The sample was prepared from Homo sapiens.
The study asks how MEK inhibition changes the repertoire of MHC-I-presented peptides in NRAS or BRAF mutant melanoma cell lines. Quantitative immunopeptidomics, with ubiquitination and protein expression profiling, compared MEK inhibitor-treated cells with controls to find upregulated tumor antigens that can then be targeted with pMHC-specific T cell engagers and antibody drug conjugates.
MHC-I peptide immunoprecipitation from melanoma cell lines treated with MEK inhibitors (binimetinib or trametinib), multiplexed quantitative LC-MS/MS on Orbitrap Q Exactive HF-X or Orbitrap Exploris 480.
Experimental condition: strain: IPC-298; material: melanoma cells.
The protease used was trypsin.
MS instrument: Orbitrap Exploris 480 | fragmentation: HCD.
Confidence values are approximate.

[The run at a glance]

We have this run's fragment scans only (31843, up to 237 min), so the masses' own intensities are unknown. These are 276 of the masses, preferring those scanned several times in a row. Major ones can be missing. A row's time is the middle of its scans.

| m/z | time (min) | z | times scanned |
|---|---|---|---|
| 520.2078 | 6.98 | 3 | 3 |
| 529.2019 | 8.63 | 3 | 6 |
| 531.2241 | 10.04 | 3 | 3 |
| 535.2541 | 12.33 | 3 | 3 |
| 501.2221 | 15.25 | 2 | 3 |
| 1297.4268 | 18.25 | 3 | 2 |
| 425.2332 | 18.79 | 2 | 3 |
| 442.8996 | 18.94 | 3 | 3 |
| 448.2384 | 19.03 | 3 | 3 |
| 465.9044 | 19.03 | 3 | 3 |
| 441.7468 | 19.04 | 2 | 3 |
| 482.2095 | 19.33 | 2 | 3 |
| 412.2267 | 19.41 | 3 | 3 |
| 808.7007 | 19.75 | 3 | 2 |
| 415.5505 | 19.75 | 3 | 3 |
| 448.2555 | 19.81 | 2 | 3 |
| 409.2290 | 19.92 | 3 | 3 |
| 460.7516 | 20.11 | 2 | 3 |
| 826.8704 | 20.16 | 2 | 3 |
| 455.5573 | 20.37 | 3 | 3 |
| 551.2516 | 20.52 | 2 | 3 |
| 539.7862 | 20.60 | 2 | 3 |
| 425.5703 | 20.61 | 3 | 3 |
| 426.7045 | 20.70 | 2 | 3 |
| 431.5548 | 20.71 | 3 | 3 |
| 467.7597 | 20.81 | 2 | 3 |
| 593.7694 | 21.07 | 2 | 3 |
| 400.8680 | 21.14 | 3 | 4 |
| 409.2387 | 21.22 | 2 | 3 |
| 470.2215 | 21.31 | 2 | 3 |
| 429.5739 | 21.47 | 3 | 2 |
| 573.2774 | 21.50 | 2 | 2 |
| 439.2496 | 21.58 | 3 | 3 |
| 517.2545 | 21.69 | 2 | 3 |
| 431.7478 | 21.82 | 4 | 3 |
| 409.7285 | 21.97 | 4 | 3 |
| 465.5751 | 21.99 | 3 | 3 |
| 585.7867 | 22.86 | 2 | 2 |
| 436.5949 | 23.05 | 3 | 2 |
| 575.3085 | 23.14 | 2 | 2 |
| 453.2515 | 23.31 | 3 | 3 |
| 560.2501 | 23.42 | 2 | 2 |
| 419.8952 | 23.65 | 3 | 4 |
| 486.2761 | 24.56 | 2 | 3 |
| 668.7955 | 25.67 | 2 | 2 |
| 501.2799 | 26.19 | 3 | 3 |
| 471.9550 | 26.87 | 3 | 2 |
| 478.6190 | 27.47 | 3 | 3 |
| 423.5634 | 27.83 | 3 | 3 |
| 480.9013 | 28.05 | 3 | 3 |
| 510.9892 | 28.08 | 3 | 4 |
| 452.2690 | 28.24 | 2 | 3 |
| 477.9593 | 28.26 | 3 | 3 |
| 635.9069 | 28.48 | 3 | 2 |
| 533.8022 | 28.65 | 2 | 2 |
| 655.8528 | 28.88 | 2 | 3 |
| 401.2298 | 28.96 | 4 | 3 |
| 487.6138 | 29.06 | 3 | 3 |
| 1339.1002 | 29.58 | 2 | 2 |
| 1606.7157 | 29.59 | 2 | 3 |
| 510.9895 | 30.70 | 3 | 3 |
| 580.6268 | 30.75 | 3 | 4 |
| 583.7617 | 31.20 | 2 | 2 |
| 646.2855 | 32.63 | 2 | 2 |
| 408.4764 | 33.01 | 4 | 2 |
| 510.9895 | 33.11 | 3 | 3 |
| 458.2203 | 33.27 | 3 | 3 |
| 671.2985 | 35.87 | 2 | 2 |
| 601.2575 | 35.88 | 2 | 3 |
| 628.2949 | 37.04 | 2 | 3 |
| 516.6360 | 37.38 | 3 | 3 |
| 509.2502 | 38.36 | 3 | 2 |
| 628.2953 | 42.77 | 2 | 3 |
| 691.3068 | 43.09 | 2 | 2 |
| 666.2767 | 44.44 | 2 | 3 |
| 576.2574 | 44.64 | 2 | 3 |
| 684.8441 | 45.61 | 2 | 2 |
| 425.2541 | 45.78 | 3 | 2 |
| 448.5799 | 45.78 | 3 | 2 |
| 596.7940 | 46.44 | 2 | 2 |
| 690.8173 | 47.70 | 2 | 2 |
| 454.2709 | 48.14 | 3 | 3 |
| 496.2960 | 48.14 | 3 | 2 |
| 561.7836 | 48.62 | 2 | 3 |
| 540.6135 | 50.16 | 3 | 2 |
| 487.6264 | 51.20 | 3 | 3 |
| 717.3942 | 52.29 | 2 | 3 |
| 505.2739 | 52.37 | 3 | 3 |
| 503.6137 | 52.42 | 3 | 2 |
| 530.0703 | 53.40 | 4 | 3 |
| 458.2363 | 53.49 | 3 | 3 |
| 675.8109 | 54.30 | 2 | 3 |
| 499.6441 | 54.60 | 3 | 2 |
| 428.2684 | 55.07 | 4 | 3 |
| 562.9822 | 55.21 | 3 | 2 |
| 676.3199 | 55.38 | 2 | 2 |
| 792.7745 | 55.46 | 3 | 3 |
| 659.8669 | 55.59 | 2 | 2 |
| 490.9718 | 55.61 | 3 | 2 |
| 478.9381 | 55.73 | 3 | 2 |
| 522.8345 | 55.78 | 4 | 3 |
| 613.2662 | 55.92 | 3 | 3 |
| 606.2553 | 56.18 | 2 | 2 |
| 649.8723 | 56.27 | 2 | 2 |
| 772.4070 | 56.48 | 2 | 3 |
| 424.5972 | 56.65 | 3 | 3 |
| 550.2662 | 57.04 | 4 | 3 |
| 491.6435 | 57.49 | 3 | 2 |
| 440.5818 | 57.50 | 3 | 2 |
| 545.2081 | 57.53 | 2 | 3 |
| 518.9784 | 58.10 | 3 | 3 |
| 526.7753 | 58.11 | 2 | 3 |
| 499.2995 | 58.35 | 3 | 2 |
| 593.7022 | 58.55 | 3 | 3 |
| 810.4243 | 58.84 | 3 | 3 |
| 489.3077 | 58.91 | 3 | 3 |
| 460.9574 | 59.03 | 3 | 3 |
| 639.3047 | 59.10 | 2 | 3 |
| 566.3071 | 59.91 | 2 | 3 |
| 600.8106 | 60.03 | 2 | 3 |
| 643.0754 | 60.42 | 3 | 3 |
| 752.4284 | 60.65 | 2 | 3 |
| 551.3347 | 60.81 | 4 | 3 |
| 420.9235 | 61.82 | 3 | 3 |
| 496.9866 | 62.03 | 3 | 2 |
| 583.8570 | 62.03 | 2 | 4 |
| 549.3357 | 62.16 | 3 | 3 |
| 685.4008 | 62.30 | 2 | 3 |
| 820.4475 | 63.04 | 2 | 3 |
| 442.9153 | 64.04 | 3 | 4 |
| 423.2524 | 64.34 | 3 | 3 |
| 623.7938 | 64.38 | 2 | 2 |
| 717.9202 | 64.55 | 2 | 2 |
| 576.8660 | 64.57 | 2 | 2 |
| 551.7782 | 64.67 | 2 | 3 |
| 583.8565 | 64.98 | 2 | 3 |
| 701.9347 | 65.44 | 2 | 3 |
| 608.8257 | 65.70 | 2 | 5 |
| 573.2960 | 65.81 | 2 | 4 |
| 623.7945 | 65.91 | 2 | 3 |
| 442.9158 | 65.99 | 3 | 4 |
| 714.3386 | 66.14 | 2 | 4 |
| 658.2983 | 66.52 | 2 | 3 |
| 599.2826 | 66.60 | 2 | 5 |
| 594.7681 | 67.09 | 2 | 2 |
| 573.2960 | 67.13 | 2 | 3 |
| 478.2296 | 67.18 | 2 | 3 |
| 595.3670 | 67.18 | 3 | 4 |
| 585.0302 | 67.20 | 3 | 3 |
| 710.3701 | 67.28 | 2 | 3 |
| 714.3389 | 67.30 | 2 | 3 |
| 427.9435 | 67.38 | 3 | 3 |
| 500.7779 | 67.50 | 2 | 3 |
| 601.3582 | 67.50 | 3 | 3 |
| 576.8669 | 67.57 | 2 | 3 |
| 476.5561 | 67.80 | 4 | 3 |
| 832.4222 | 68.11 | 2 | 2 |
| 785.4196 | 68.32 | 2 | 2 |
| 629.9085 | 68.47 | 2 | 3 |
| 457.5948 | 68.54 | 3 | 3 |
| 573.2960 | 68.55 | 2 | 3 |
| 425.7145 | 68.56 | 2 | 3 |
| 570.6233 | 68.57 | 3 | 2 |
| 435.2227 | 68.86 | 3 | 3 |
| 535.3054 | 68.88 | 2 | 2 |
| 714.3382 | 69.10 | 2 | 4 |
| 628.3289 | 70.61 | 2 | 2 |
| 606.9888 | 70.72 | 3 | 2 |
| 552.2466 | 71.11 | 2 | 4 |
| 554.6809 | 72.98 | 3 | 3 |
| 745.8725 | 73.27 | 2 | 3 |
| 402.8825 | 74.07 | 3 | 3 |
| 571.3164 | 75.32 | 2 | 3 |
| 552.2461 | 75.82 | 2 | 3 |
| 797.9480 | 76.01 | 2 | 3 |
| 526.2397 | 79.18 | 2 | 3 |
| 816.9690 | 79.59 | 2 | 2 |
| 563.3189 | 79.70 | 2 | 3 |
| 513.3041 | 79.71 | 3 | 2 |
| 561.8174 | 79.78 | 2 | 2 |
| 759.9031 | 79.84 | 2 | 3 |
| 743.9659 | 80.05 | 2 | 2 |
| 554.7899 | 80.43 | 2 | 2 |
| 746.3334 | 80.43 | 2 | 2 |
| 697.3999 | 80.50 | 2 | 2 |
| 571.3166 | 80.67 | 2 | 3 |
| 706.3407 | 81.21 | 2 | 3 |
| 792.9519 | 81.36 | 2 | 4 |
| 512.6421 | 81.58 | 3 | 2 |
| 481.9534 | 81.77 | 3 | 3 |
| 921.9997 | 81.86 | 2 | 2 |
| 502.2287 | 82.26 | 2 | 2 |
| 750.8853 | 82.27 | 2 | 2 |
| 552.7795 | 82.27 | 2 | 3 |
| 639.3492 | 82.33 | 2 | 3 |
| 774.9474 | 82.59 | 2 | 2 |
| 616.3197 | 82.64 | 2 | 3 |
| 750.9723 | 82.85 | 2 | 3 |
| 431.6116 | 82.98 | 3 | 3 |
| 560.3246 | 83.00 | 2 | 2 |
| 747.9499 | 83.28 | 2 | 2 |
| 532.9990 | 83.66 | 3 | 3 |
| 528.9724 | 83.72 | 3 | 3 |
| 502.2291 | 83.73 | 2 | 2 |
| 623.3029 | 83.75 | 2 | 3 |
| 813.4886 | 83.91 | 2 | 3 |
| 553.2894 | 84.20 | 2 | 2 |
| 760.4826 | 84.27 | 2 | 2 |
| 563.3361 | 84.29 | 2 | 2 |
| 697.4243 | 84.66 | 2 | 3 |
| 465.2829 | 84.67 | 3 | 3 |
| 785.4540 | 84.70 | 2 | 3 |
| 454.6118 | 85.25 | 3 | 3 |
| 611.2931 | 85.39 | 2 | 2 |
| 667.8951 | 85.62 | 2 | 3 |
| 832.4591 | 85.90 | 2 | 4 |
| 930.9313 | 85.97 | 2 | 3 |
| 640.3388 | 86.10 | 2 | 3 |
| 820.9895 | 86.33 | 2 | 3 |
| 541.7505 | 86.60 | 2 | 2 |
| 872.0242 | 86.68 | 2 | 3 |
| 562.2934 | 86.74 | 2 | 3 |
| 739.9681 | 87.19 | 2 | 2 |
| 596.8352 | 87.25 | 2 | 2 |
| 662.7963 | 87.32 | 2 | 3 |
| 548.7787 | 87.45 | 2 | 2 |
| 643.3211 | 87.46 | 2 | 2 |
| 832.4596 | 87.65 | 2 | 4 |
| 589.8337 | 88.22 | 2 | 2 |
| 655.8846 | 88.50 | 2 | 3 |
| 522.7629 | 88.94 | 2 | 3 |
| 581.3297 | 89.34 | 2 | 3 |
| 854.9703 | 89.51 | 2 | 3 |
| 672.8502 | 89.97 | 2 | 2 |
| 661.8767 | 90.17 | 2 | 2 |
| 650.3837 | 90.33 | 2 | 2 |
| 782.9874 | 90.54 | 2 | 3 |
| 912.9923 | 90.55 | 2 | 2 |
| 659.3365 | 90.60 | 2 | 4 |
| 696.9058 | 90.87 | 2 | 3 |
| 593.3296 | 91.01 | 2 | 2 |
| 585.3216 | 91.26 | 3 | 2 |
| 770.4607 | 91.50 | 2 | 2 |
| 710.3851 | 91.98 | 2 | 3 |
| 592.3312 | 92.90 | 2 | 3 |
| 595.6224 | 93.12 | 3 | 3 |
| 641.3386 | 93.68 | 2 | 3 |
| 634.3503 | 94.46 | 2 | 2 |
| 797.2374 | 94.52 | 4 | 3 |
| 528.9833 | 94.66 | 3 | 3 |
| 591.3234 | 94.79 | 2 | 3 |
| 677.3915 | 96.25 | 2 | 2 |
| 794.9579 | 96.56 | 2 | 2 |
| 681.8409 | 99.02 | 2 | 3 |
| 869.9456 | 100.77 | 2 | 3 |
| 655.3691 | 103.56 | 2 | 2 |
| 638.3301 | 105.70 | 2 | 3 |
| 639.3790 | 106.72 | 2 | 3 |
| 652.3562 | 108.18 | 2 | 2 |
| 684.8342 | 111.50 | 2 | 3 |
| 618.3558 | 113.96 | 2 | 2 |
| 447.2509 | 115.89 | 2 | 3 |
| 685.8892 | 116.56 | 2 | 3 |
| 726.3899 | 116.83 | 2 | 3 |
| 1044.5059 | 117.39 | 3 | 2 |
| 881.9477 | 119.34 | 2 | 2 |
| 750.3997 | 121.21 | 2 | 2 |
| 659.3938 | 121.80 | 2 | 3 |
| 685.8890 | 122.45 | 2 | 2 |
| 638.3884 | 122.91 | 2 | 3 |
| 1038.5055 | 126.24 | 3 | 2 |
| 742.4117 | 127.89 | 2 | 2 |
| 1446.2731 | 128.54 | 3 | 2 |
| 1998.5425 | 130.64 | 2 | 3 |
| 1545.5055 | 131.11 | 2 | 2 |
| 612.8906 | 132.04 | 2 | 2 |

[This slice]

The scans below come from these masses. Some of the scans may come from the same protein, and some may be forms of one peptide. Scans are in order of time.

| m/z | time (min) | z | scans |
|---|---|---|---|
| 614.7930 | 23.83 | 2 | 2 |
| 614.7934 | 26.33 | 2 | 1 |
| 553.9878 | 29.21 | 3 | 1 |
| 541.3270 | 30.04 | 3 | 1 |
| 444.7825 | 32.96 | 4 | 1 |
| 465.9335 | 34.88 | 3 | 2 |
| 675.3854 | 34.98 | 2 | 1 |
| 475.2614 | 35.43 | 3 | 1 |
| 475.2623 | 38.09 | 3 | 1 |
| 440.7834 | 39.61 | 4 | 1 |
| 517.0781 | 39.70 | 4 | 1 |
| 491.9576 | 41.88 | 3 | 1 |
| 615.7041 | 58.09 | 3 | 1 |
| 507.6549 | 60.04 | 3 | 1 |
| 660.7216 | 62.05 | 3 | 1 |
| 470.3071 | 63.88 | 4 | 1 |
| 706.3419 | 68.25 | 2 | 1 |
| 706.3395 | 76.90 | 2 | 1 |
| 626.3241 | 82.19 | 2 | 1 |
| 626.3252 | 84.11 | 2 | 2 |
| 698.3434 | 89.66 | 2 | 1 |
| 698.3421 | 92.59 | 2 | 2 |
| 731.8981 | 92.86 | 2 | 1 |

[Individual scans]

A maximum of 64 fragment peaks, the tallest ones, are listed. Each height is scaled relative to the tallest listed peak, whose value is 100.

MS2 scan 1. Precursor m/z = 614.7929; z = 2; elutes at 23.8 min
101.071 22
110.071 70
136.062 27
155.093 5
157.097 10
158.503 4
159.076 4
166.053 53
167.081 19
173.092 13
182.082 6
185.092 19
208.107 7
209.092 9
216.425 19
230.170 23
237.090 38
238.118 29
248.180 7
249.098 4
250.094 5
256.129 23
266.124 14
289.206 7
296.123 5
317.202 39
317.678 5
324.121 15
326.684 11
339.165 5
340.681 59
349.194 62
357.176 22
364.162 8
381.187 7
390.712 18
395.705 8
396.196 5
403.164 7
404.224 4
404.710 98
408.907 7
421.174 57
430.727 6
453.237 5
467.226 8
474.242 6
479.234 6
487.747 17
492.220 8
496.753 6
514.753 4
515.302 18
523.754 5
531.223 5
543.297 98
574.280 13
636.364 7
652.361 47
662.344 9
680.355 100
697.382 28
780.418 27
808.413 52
Best candidate: [TMT6plex]-SPEHQPSAM[Oxidation] (secure, 99%)
From: Citron Rho-interacting kinase (CIT, O14578)
Explained peaks:
101.071  Q immonium
110.071  H immonium
157.097  int(PS-CO)
159.076  int(SA)
166.053  y1
167.081  int(PS-H2O)
173.092  y2-CH4SO
185.092  int(PS)
230.170  tag ion
237.090  y2
238.118  int(PSA-H2O)
256.129  int(PSA)
266.124  int(HQ)
289.206  a1
317.202  b1
324.121  y3
340.681  b4++
357.176  y4-CH4SO
364.162  int(PEH)
395.705  b5-H2O++
396.196  b5-NH3++
403.164  y4-H2O
404.710  b5++
421.174  y4
453.237  b6++
487.747  b7-H2O++
492.220  int(PEHQ)
496.753  b7++
515.302  a3
523.754  b8-NH3++
531.223  y5-H2O
543.297  b3
652.361  a4
662.344  b4-H2O
680.355  b4
780.418  a5
808.413  b5

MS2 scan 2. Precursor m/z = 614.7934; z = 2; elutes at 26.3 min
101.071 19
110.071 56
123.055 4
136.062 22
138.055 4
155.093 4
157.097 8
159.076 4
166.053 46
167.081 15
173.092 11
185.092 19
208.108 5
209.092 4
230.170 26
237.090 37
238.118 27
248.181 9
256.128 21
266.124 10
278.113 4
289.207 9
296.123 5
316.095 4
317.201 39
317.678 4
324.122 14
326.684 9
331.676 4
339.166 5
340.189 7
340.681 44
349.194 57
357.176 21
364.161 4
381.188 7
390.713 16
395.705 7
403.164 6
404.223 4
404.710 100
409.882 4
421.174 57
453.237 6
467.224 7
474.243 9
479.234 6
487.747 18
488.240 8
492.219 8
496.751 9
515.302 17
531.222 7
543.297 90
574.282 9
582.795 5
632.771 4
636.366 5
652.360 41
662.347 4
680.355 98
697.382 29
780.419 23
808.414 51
Same precursor as scan 1, but 2 min later. Recurring here: that scan's b5, b5++, b6++, b7++, y1, y2, y3 and y4.
Best candidate: [TMT6plex]-SPEHQPSAM[Oxidation] (secure, 99%)
From: Citron Rho-interacting kinase (CIT, O14578)
Explained peaks:
101.071  Q immonium
110.071  H immonium
157.097  int(PS-CO)
159.076  int(SA)
166.053  y1
167.081  int(PS-H2O)
173.092  y2-CH4SO
185.092  int(PS)
230.170  tag ion
237.090  y2
238.118  int(PSA-H2O)
256.128  int(PSA)
266.124  int(HQ)
289.207  a1
317.201  b1
324.122  y3
331.676  b4-H2O++
340.681  b4++
357.176  y4-CH4SO
364.161  int(PEH)
395.705  b5-H2O++
403.164  y4-H2O
404.710  b5++
421.174  y4
453.237  b6++
487.747  b7-H2O++
488.240  b7-NH3++
492.219  int(PEHQ)
496.751  b7++
515.302  a3
531.222  y5-H2O
543.297  b3
582.795  precursor-CH4SO++
652.360  a4
662.347  b4-H2O
680.355  b4
780.419  a5
808.414  b5

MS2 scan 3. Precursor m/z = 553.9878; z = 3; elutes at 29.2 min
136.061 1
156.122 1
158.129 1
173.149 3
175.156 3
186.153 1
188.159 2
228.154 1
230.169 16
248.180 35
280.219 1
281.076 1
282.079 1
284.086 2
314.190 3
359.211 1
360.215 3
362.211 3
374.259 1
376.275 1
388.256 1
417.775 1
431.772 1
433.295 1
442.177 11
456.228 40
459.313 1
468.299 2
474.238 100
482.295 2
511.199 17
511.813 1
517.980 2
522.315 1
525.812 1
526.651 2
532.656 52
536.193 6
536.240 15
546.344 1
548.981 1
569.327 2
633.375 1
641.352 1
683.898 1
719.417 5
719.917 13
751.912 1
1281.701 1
Best candidate: [TMT6plex]-K[TMT6plex]STSTSSM[Oxidation]K[TMT6plex] (favoured, 80%); another sequence or form (outside chance, 20%)
From: Microtubule-associated protein 4 (MAP4, P27816), if the peptide is right
Explained peaks:
230.169  tag ion
376.275  y1
388.256  b3++
431.772  b4++
459.313  y2-CH4SO
482.295  b5++
525.812  b6++
532.656  precursor-CH4SO+++
546.344  y3-CH4SO
569.327  b7++
633.375  y4-CH4SO

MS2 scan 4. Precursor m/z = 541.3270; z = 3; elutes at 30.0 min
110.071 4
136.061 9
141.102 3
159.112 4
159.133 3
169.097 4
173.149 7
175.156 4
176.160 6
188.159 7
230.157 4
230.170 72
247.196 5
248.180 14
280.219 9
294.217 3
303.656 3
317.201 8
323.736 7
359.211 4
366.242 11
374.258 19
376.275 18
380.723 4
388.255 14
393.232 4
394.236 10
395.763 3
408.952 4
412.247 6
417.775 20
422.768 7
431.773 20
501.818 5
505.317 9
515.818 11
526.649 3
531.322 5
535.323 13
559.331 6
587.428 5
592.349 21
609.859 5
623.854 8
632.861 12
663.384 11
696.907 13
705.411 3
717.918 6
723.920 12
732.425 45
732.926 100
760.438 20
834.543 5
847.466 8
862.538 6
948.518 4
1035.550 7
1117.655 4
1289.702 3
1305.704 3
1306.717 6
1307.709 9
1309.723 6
Best candidate: [TMT6plex]-K[TMT6plex]STSPASEK[TMT6plex] (secure, 99%)
From: MYND-type zinc finger-containing chromatin reader ZMYND8 (ZMYND8, Q9ULU4)
Explained peaks:
230.170  tag ion
294.217  b1++
376.275  y1
380.723  y5++
388.255  b3++
422.768  b4-H2O++
431.773  b4++
505.317  y2
515.818  b6++
535.323  precursor-H2O+++
559.331  b7++
587.428  b1
592.349  y3
623.854  b8++
663.384  y4
760.438  y5
834.543  a4
847.466  y6
862.538  b4
948.518  y7
1035.550  y8
1117.655  b7

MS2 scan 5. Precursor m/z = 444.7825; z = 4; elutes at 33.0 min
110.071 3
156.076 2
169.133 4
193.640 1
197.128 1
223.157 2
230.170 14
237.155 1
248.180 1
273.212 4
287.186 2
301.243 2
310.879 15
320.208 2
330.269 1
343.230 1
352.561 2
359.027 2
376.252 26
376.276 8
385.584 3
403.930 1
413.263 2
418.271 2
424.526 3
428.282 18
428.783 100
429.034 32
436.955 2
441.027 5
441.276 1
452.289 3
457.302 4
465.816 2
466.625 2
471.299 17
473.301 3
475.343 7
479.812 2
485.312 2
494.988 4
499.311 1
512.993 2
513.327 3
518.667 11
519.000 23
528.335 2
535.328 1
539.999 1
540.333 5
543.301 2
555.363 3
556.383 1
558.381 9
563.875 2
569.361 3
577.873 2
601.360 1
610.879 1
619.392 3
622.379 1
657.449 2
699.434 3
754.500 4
Best candidate: [TMT6plex]-RSQK[TMT6plex]PVM[Oxidation]VK[TMT6plex] (probable, 90%)
From: Large ribosomal subunit protein eL28 (RPL28, P46779)
Explained peaks:
193.640  b1++
230.170  tag ion
237.155  b2++
320.208  b4+++
352.561  b5+++
376.276  y1
385.584  b6+++
428.783  precursor-CH4SO++++
429.034  precursor-CH4SO++++ iso1
471.299  b4-NH3++
473.301  b2
475.343  y2
479.812  b4++
528.335  b5++
558.381  y3-CH4SO
569.361  b6-NH3++
577.873  b6++
601.360  b3
622.379  y3
657.449  y4-CH4SO
754.500  y5-CH4SO

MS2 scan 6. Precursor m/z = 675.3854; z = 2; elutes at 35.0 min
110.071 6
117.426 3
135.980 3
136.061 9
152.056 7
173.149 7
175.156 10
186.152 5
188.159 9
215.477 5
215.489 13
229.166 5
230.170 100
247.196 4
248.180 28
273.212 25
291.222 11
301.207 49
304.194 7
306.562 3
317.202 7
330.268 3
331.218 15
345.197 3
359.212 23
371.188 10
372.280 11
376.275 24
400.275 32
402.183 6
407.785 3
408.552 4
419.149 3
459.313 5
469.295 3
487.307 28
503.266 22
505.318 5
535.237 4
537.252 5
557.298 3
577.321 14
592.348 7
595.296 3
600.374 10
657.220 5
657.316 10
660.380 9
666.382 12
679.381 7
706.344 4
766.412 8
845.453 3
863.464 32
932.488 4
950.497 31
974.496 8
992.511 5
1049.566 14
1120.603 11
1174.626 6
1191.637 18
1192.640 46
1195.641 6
Best candidate: [TMT6plex]-AVSPSSSEK[TMT6plex] (secure, 99%)
From: Nucleolar protein 8 (NOL8, Q76FK4)
Explained peaks:
230.170  tag ion
273.212  a1
301.207  b1
372.280  a2
376.275  y1
400.275  b2
459.313  a3
469.295  b3-H2O
487.307  b3
505.318  y2
592.348  y3
666.382  precursor-H2O++
679.381  y4
766.412  y5
845.453  b7
863.464  y6
932.488  y7-H2O
950.497  y7
974.496  b8
1049.566  y8

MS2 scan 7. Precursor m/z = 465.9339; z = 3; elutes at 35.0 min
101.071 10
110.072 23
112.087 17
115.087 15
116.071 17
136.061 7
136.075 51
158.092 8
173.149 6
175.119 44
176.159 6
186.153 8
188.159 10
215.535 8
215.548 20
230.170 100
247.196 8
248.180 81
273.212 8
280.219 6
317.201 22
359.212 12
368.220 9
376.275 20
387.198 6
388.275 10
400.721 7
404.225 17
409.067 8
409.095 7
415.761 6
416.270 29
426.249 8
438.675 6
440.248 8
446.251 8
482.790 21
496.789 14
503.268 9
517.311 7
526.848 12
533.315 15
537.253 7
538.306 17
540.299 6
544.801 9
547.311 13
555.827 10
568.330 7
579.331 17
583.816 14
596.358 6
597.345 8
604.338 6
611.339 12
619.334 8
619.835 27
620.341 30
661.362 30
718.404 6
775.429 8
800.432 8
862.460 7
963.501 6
Best candidate: [TMT6plex]-SVYRGSLTQR (secure, 99%)
From: Melanophilin (MLPH, Q9BV36)
Explained peaks:
101.071  Q immonium
112.087  R-NH3 immonium
136.075  Y immonium
158.092  y1-NH3
175.119  y1
230.170  tag ion
317.201  b1
359.212  b4-H2O++
368.220  b4++
387.198  y3-NH3
388.275  a2
400.721  y7-NH3++
404.225  y3
416.270  b2
440.248  b6++
496.789  b7++
517.311  y4
538.306  b8-H2O++
540.299  y9++
547.311  b8++
579.331  b3
604.338  y5
611.339  b9++
661.362  y6
718.404  b4-NH3
775.429  b5-NH3
800.432  y7-NH3
862.460  b6-NH3
963.501  y8-NH3

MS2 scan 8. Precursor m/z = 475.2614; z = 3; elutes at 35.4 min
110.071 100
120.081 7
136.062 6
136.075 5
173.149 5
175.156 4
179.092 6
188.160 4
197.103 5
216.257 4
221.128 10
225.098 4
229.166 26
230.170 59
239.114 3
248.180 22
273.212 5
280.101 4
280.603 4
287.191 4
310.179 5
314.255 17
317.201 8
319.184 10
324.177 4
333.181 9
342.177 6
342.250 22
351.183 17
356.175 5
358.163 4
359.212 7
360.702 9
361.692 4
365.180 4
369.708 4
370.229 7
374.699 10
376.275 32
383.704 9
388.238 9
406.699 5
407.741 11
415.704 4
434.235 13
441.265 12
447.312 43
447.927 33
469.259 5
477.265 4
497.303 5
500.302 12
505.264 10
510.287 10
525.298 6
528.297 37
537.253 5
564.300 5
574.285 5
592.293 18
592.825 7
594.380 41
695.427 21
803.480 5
Best candidate: [TMT6plex]-GM[Oxidation]ASHTFAK[TMT6plex] (secure, 99%)
From: Melanophilin (MLPH, Q9BV36)
Explained peaks:
110.071  H immonium
120.081  F immonium
197.103  int(SH-CO)
225.098  int(SH)
230.170  tag ion
239.114  int(HT)
287.191  b1
356.175  b5-H2O++
365.180  b5++
370.229  b2-CH4SO
376.275  y1
406.699  b6-H2O++
407.741  y5-H2O++
415.704  b6++
441.265  b3-CH4SO
447.312  y2
469.259  precursor-H2O+++
477.265  a3
505.264  b3
528.297  b4-CH4SO
564.300  a4
574.285  b4-H2O
592.293  b4
594.380  y3
695.427  y4

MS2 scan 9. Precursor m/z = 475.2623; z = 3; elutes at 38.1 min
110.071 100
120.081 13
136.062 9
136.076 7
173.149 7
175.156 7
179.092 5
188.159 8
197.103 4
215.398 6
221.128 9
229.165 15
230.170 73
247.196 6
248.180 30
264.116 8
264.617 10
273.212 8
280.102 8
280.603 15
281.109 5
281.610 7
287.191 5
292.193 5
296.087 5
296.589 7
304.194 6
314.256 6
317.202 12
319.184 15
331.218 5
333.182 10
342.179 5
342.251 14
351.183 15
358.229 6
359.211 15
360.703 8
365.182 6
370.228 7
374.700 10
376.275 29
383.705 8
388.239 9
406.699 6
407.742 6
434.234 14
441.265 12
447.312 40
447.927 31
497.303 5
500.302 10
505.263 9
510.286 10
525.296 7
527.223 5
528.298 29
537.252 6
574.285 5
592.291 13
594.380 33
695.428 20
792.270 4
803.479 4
Same precursor as scan 8, but 3 min later. The peaks in common include scan 8's b1, b3, b4, b5++, y1, y2, y3 and y4.
Best candidate: [TMT6plex]-GM[Oxidation]ASHTFAK[TMT6plex] (secure, 99%)
From: Melanophilin (MLPH, Q9BV36)
Explained peaks:
110.071  H immonium
120.081  F immonium
230.170  tag ion
287.191  b1
365.182  b5++
370.228  b2-CH4SO
376.275  y1
406.699  b6-H2O++
407.742  y5-H2O++
441.265  b3-CH4SO
447.312  y2
505.263  b3
528.298  b4-CH4SO
574.285  b4-H2O
592.291  b4
594.380  y3
695.428  y4

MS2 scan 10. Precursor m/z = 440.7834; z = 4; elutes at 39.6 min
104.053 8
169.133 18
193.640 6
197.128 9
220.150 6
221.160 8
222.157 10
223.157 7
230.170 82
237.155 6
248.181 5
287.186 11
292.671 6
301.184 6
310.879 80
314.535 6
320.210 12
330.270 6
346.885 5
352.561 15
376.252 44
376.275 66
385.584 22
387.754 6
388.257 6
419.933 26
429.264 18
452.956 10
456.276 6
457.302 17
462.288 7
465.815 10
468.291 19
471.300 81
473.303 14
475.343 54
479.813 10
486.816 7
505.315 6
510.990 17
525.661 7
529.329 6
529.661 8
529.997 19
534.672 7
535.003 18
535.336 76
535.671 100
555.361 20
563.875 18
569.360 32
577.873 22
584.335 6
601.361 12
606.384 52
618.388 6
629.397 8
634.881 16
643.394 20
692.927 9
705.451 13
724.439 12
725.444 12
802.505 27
Compared with scan 5, the neutral mass is about 16.00 Da lighter. Shared peaks include that scan's b3, b4++, b4+++, b5+++, b6++, b6+++, y1 and y2. Shifted by that mass: scan 5's y3 to 606.384.
Best candidate: [TMT6plex]-RSQK[TMT6plex]PVMVK[TMT6plex] (secure, 99%)
From: Large ribosomal subunit protein eL28 (RPL28, P46779)
Explained peaks:
104.053  M immonium
169.133  int(PV-CO)
193.640  b1++
197.128  int(PV)
230.170  tag ion
237.155  b2++
292.671  b3-NH3++
301.184  b3++
320.210  b4+++
352.561  b5+++
376.275  y1
385.584  b6+++
429.264  b7+++
456.276  b2-NH3
462.288  b8+++
471.300  b4-NH3++
473.303  b2
475.343  y2
479.813  b4++
569.360  b6-NH3++
577.873  b6++
584.335  b3-NH3
601.361  b3
606.384  y3
634.881  b7-NH3++
643.394  b7++
692.927  b8++
705.451  y4
802.505  y5

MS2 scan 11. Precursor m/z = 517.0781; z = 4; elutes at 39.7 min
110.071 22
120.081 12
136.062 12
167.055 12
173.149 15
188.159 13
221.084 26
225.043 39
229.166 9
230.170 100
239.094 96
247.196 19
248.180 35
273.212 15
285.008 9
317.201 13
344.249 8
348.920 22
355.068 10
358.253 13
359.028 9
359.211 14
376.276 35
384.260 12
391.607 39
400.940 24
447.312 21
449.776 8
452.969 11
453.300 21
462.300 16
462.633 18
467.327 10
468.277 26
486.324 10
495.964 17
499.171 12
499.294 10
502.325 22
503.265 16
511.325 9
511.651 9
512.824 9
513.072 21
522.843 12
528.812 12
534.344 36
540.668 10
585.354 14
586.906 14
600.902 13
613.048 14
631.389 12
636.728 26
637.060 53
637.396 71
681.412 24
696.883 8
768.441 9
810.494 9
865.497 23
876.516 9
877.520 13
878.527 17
Best candidate: [TMT6plex]-K[TMT6plex]QK[TMT6plex]QPSFSAK[TMT6plex] (probable, 95%)
From: Securin (PTTG1, O95997) (or a close relative)
Explained peaks:
120.081  F immonium
230.170  tag ion
376.276  y1
400.940  b4+++
447.312  y2
462.300  b6+++
462.633  b6+++ iso1
511.325  b7+++
512.824  precursor-NH3++++
513.072  precursor-NH3++++ iso1
534.344  y3
600.902  b4++
681.412  y4
768.441  y5
865.497  y6

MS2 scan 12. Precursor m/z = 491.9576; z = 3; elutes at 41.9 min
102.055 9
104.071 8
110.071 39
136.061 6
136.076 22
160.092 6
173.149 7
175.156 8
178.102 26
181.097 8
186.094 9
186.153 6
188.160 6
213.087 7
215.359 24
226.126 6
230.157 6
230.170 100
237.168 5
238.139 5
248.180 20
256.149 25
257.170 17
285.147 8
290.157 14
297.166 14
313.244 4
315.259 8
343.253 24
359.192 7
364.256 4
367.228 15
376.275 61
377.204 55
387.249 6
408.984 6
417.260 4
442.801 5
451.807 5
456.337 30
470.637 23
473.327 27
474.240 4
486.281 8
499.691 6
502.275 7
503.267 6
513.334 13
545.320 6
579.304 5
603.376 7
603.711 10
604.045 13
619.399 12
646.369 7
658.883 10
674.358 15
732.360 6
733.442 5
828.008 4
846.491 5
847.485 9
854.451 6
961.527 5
Best candidate: [TMT6plex]-IIYNGGNHK[TMT6plex] (secure, 99%)
From: MYND-type zinc finger-containing chromatin reader ZMYND8 (ZMYND8, Q9ULU4)
Explained peaks:
110.071  H immonium
136.076  Y immonium
230.170  tag ion
257.170  y2++
315.259  a1
343.253  b1
376.275  y1
456.337  b2
486.281  precursor-NH3+++
513.334  y2
619.399  b3
733.442  b4
847.485  b6
961.527  b7

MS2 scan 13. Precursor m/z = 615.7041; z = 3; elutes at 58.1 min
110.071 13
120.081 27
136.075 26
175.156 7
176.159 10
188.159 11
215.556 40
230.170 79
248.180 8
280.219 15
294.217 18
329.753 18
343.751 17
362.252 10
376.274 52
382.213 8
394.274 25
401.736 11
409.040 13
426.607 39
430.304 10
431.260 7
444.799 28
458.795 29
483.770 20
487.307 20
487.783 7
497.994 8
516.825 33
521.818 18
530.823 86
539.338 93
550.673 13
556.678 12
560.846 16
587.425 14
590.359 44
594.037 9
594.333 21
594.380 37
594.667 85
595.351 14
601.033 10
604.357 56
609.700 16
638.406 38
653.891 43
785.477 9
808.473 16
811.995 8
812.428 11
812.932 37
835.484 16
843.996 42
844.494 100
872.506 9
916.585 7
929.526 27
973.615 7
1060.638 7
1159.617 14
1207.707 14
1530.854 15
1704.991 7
Best candidate: [TMT6plex]-K[TMT6plex]VTEGSFVYK[TMT6plex] (secure, 99%)
From: Rab GDP dissociation inhibitor beta (GDI2, P50395)
Explained peaks:
120.081  F immonium
136.075  Y immonium
230.170  tag ion
294.217  b1++
343.751  b2++
376.274  y1
394.274  b3++
458.795  b4++
487.307  b5++
521.818  b6-H2O++
530.823  b6++
539.338  y2
587.425  b1
595.351  b7-H2O++
604.357  b7++
609.700  precursor-H2O+++
638.406  y3
653.891  b8++
785.477  y4
872.506  y5
916.585  b4
929.526  y6
973.615  b5
1060.638  b6
1159.617  y8
1207.707  b7

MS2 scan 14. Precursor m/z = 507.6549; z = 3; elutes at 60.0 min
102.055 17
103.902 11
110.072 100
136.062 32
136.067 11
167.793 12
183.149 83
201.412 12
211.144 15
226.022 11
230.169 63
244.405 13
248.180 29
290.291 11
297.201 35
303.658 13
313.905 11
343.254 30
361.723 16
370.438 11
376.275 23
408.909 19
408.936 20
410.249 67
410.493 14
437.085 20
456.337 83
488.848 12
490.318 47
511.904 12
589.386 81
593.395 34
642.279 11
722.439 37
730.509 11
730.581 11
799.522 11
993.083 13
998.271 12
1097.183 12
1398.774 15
Best candidate: [TMT6plex]-LLHEPIVNK[TMT6plex] (secure, 99%)
From: Pescadillo homolog (PES1, O00541)
Explained peaks:
102.055  E immonium
110.072  H immonium
183.149  int(PI-CO)
211.144  int(PI)
230.169  tag ion
297.201  b3++
343.254  b1
361.723  b4++
376.275  y1
410.249  b5++
456.337  b2
490.318  y2
589.386  y3
593.395  b3
722.439  b4
799.522  y5

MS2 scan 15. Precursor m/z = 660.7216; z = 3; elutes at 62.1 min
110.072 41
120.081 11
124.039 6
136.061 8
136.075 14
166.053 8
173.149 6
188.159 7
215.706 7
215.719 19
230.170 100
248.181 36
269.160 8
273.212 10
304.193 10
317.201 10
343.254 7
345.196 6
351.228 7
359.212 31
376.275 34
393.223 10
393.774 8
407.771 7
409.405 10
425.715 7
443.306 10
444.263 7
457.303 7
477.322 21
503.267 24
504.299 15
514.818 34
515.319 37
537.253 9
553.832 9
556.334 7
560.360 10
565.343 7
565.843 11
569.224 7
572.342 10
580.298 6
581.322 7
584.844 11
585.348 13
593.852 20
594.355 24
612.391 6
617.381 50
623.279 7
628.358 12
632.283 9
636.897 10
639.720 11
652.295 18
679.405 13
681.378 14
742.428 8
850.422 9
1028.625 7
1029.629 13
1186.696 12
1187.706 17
Best candidate: [TMT6plex]-RTLTLVDTGIGM[Oxidation]TK[TMT6plex] (favoured, 70%); [TMT6plex]-RTLTIVDTGIGM[Oxidation]TK[TMT6plex] (outside chance, 25%)
From: Heat shock protein HSP 90-beta (HSP90AB1, P08238) (or a close relative)
Explained peaks for the first candidate:
230.170  tag ion
351.228  b4++
376.275  y1
407.771  b5++
457.303  b6++
477.322  y2
514.818  b7++
515.319  b7++ iso1
556.334  b8-H2O++
560.360  y3-CH4SO
565.343  b8++
584.844  b9-H2O++
585.348  b9-H2O++ iso1
593.852  b9++
594.355  b9++ iso1
617.381  y4-CH4SO
681.378  y4
1028.625  b7
1186.696  b9
1187.706  b9 iso1

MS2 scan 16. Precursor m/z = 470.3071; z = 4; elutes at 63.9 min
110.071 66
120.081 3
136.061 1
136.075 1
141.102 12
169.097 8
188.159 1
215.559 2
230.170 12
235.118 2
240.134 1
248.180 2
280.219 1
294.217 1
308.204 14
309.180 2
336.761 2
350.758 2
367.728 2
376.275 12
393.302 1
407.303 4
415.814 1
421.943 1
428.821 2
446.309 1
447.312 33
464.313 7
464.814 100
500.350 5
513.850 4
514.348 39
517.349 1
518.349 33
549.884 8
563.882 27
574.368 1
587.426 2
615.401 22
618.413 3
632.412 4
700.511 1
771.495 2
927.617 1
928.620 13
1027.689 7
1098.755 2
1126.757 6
Best candidate: [TMT6plex]-K[TMT6plex]LLDVVHPAAK[TMT6plex] (secure, 99%)
From: T-complex protein 1 subunit eta (CCT7, Q99832)
Explained peaks:
110.071  H immonium
141.102  int(PA-CO)
169.097  int(PA)
230.170  tag ion
235.118  int(HP)
240.134  int(PAA)
294.217  b1++
308.204  y4++
350.758  b2++
376.275  y1
407.303  b3++
421.943  b7+++
447.312  y2
464.814  b4++
514.348  b5++
518.349  y3
563.882  b6++
587.426  b1
615.401  y4
632.412  b7++
700.511  b2
928.620  b4
1027.689  b5
1098.755  a6
1126.757  b6

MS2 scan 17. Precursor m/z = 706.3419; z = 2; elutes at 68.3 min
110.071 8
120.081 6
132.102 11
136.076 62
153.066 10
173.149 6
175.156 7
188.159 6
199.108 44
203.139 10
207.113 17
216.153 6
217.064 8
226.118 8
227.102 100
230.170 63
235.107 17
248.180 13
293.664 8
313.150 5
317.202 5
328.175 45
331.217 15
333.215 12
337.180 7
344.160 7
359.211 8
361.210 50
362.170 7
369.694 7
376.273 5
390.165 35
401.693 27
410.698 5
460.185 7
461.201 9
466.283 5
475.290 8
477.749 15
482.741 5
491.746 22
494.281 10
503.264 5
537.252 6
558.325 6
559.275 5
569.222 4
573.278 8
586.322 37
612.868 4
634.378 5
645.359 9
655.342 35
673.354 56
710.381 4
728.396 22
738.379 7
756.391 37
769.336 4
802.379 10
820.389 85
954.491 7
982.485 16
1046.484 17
Best candidate: [TMT6plex]-MPQSM[Oxidation]PEYAL (secure, 99%)
From: Lon protease homolog 2, peroxisomal (LONP2, Q86WA8)
Explained peaks:
132.102  y1
136.076  Y immonium
203.139  y2
230.170  tag ion
313.150  int(PQS)
333.215  a1
361.210  b1
390.165  int(PEY)
460.185  int(PQSM[Oxidation])
461.201  int(PEYA)
558.325  a3
586.322  b3
645.359  a4
655.342  b4-H2O
673.354  b4
756.391  b5-CH4SO
802.379  b5-H2O
820.389  b5
982.485  b7-CH4SO
1046.484  b7

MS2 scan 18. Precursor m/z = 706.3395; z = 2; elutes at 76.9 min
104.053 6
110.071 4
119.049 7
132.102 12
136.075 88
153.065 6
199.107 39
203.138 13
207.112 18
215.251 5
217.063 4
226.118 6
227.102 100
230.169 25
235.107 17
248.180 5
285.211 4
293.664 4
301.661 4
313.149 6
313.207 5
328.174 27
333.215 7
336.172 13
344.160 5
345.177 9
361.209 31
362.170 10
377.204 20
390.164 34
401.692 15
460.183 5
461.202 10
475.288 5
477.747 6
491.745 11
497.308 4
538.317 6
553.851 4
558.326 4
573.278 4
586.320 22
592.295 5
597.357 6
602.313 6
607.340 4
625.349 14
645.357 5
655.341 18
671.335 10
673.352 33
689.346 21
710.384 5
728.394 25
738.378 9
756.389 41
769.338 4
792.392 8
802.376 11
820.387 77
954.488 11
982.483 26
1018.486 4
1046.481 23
The same precursor as scan 17, but 9 min later. A modification may sit on another residue here, which would move the fragments between the two sites. Recurring here: that scan's b5, b7, y1 and y2.
Best candidate: [TMT6plex]-M[Oxidation]PQSMPEYAL (probable, 90%); [TMT6plex]-MPQSM[Oxidation]PEYAL (outside chance, 10%)
From: Lon protease homolog 2, peroxisomal (LONP2, Q86WA8)
Explained peaks for the first candidate:
104.053  M immonium
132.102  y1
136.075  Y immonium
203.138  y2
230.169  tag ion
313.149  int(PQS)
377.204  b1
390.164  int(PEY)
461.202  int(PEYA)
538.317  b3-CH4SO
592.295  y5
602.313  b3
625.349  b4-CH4SO
671.335  b4-H2O
689.346  b4
756.389  b5-CH4SO
792.392  a5
802.376  b5-H2O
820.387  b5
982.483  b7-CH4SO
1018.486  a7
1046.481  b7

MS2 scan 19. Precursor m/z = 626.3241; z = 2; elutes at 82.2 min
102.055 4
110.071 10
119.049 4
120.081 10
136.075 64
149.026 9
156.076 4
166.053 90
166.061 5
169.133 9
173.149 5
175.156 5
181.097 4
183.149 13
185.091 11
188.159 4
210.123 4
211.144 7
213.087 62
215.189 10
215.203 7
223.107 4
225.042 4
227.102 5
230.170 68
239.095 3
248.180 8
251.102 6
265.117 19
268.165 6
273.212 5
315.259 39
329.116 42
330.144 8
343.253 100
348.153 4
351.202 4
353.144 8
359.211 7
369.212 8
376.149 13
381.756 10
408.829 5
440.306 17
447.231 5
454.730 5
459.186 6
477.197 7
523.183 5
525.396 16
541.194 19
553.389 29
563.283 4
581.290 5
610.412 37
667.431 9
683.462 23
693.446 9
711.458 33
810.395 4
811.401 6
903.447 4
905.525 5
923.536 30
Best candidate: [TMT6plex]-LPIGTPDYM[Oxidation] (secure, 99%)
From: Citron Rho-interacting kinase (CIT, O14578)
Explained peaks:
102.055  y1-CH4SO
136.075  Y immonium
166.053  y1
183.149  int(PI-CO)
185.091  int(PD-CO)
211.144  int(PI)
213.087  int(PD)
230.170  tag ion
265.117  y2-CH4SO
268.165  int(PIG)
315.259  a1
329.116  y2
343.253  b1
369.212  int(PIGT)
376.149  int(PDY)
440.306  b2
477.197  y4-CH4SO
523.183  y4-H2O
525.396  a3
541.194  y4
553.389  b3
581.290  int(PIGTPD)
610.412  b4
683.462  a5
693.446  b5-H2O
711.458  b5
905.525  b7-H2O
923.536  b7

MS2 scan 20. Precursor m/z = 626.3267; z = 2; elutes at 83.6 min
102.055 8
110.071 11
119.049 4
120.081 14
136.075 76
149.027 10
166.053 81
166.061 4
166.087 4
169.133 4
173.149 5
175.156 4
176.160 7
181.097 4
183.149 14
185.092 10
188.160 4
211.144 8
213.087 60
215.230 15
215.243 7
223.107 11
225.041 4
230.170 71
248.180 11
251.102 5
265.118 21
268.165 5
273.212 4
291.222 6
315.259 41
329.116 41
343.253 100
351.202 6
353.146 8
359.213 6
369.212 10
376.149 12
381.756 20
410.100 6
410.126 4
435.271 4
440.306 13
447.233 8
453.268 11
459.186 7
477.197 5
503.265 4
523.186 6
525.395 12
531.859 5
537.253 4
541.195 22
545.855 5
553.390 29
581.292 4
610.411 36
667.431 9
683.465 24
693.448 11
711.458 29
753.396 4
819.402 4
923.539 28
Same precursor as scan 19. Shared peaks include scan 19's b2, b3, b4, b5, b7, y1, y2 and y4.
Best candidate: [TMT6plex]-LPIGTPDYM[Oxidation] (secure, 99%)
From: Citron Rho-interacting kinase (CIT, O14578)
Explained peaks:
102.055  y1-CH4SO
136.075  Y immonium
166.053  y1
183.149  int(PI-CO)
185.092  int(PD-CO)
211.144  int(PI)
213.087  int(PD)
230.170  tag ion
265.118  y2-CH4SO
268.165  int(PIG)
315.259  a1
329.116  y2
343.253  b1
369.212  int(PIGT)
376.149  int(PDY)
440.306  b2
477.197  y4-CH4SO
523.186  y4-H2O
525.395  a3
541.195  y4
553.390  b3
581.292  int(PIGTPD)
610.411  b4
683.465  a5
693.448  b5-H2O
711.458  b5
923.539  b7

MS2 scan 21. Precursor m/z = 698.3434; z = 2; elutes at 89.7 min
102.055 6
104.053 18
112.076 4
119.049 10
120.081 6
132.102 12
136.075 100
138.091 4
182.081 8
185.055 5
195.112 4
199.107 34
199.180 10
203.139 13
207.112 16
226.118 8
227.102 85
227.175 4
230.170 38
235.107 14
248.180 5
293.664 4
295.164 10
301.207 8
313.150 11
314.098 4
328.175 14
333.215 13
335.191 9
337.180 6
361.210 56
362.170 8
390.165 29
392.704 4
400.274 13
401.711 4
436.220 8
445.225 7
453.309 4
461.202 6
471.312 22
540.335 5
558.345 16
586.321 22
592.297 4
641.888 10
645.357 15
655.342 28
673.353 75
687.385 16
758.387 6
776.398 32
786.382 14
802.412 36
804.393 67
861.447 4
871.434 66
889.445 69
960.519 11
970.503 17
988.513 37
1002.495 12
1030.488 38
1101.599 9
Against scan 18, the neutral mass is about 15.99 Da lighter. The peaks in common include scan 18's y1, y2 and y5. Moved by the same mass: scan 18's b1 to 361.210, b3 to 586.321, b4 to 673.353, b5 to 804.393, b7 to 1030.488.
Best candidate: [TMT6plex]-MPQSMPEYAL (secure, 99%)
From: Lon protease homolog 2, peroxisomal (LONP2, Q86WA8)
Explained peaks:
102.055  E immonium
104.053  M immonium
132.102  y1
136.075  Y immonium
203.139  y2
230.170  tag ion
313.150  int(PQS)
333.215  a1
361.210  b1
390.165  int(PEY)
461.202  int(PEYA)
586.321  b3
592.297  y5
645.357  a4
655.342  b4-H2O
673.353  b4
776.398  a5
786.382  b5-H2O
804.393  b5
1002.495  a7
1030.488  b7

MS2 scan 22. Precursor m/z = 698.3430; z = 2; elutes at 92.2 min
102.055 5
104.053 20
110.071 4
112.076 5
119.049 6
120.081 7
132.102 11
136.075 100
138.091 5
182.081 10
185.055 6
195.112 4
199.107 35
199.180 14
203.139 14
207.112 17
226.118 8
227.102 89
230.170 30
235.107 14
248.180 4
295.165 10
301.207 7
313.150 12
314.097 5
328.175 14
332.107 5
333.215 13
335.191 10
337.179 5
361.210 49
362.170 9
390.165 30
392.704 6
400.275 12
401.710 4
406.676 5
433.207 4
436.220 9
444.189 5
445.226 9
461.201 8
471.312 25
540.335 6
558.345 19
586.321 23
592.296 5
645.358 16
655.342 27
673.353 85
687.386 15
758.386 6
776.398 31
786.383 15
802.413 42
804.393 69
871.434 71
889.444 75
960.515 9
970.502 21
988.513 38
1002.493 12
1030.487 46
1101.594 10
The same precursor as scan 21, but 3 min later. The peaks in common include scan 21's b1, b3, b4, b5, b7, y1, y2 and y5.
Best candidate: [TMT6plex]-MPQSMPEYAL (secure, 99%)
From: Lon protease homolog 2, peroxisomal (LONP2, Q86WA8)
Explained peaks:
102.055  E immonium
104.053  M immonium
132.102  y1
136.075  Y immonium
203.139  y2
230.170  tag ion
313.150  int(PQS)
333.215  a1
361.210  b1
390.165  int(PEY)
444.189  int(PQSM)
461.201  int(PEYA)
586.321  b3
592.296  y5
645.358  a4
655.342  b4-H2O
673.353  b4
776.398  a5
786.383  b5-H2O
804.393  b5
1002.493  a7
1030.487  b7

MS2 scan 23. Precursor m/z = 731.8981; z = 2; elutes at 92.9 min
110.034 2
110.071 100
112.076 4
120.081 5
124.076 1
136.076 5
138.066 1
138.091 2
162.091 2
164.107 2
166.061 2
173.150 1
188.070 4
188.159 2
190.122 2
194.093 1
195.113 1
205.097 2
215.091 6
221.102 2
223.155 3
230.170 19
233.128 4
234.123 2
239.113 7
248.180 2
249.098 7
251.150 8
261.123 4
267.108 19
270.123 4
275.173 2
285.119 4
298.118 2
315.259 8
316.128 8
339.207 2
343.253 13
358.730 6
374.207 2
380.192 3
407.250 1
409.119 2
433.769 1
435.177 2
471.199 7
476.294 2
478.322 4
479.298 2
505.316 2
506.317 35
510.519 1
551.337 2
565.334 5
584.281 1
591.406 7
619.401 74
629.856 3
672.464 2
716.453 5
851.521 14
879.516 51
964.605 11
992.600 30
Best candidate: [TMT6plex]-IYLPYLHEW (secure, 99%)
From: Tumor susceptibility gene 101 protein (TSG101, Q99816)
Explained peaks:
110.071  H immonium
136.076  Y immonium
205.097  y1
223.155  int(LH-CO)
230.170  tag ion
233.128  int(PY-CO)
239.113  int(HE-CO)
249.098  int(HE-H2O)
251.150  int(LH)
261.123  int(PY)
267.108  int(HE)
315.259  a1
316.128  y2-H2O
343.253  b1
374.207  int(YLP)
380.192  int(LHE)
471.199  y3
478.322  a2
506.317  b2
565.334  b7++
584.281  y4
591.406  a3
619.401  b3
629.856  b8++
716.453  b4
851.521  a5
879.516  b5
964.605  a6
992.600  b6

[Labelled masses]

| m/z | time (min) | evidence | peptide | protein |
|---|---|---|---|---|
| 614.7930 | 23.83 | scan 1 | [TMT6plex]-SPEHQPSAM[Oxidation] | CIT |
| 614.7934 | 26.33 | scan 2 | [TMT6plex]-SPEHQPSAM[Oxidation] | CIT |
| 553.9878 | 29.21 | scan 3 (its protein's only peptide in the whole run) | [TMT6plex]-K[TMT6plex]STSTSSM[Oxidation]K[TMT6plex] (uncertain) | MAP4, if the peptide is right (rests on one peptide) |
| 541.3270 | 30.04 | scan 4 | [TMT6plex]-K[TMT6plex]STSPASEK[TMT6plex] | ZMYND8 |
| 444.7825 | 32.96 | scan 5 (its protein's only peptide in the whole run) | [TMT6plex]-RSQK[TMT6plex]PVM[Oxidation]VK[TMT6plex] | RPL28 (rests on one peptide) |
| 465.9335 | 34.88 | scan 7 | [TMT6plex]-SVYRGSLTQR | MLPH |
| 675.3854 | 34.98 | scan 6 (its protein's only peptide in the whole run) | [TMT6plex]-AVSPSSSEK[TMT6plex] | NOL8 (rests on one peptide) |
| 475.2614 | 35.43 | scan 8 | [TMT6plex]-GM[Oxidation]ASHTFAK[TMT6plex] | MLPH |
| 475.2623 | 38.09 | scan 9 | [TMT6plex]-GM[Oxidation]ASHTFAK[TMT6plex] | MLPH |
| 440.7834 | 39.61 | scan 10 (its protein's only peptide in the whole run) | [TMT6plex]-RSQK[TMT6plex]PVMVK[TMT6plex] | RPL28 (rests on one peptide) |
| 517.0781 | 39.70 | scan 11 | [TMT6plex]-K[TMT6plex]QK[TMT6plex]QPSFSAK[TMT6plex] | PTTG1 (or a close relative) |
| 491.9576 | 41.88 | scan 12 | [TMT6plex]-IIYNGGNHK[TMT6plex] | ZMYND8 |
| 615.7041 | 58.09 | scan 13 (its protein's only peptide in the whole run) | [TMT6plex]-K[TMT6plex]VTEGSFVYK[TMT6plex] | GDI2 (rests on one peptide) |
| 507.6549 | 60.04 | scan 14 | [TMT6plex]-LLHEPIVNK[TMT6plex] | PES1 |
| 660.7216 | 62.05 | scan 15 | [TMT6plex]-RTLTLVDTGIGM[Oxidation]TK[TMT6plex] (I or L uncertain) | HSP90AB1 (or a close relative) |
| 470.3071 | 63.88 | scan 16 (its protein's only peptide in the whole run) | [TMT6plex]-K[TMT6plex]LLDVVHPAAK[TMT6plex] | CCT7 (rests on one peptide) |
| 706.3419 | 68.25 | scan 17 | [TMT6plex]-MPQSM[Oxidation]PEYAL | LONP2 |
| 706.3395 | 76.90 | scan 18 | [TMT6plex]-M[Oxidation]PQSMPEYAL (site uncertain) | LONP2 |
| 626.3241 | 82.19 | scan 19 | [TMT6plex]-LPIGTPDYM[Oxidation] | CIT |
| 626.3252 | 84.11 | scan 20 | [TMT6plex]-LPIGTPDYM[Oxidation] | CIT |
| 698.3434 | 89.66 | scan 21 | [TMT6plex]-MPQSMPEYAL | LONP2 |
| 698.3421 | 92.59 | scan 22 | [TMT6plex]-MPQSMPEYAL | LONP2 |
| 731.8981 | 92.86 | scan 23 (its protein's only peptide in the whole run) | [TMT6plex]-IYLPYLHEW | TSG101 (rests on one peptide) |

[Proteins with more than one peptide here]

- Scans 1, 2, 19 and 20: 2 peptides of Citron Rho-interacting kinase (CIT, O14578). These scans cover residues 256-264 and 1322-1330 of its 2027 residues.
- Scans 4 and 12: 2 peptides of MYND-type zinc finger-containing chromatin reader ZMYND8 (ZMYND8, Q9ULU4). These scans cover residues 225-233 and 649-657 of its 1186 residues.
- Scans 7, 8 and 9: 2 peptides of Melanophilin (MLPH, Q9BV36). These scans cover residues 569-578 and 585-593 of its 600 residues.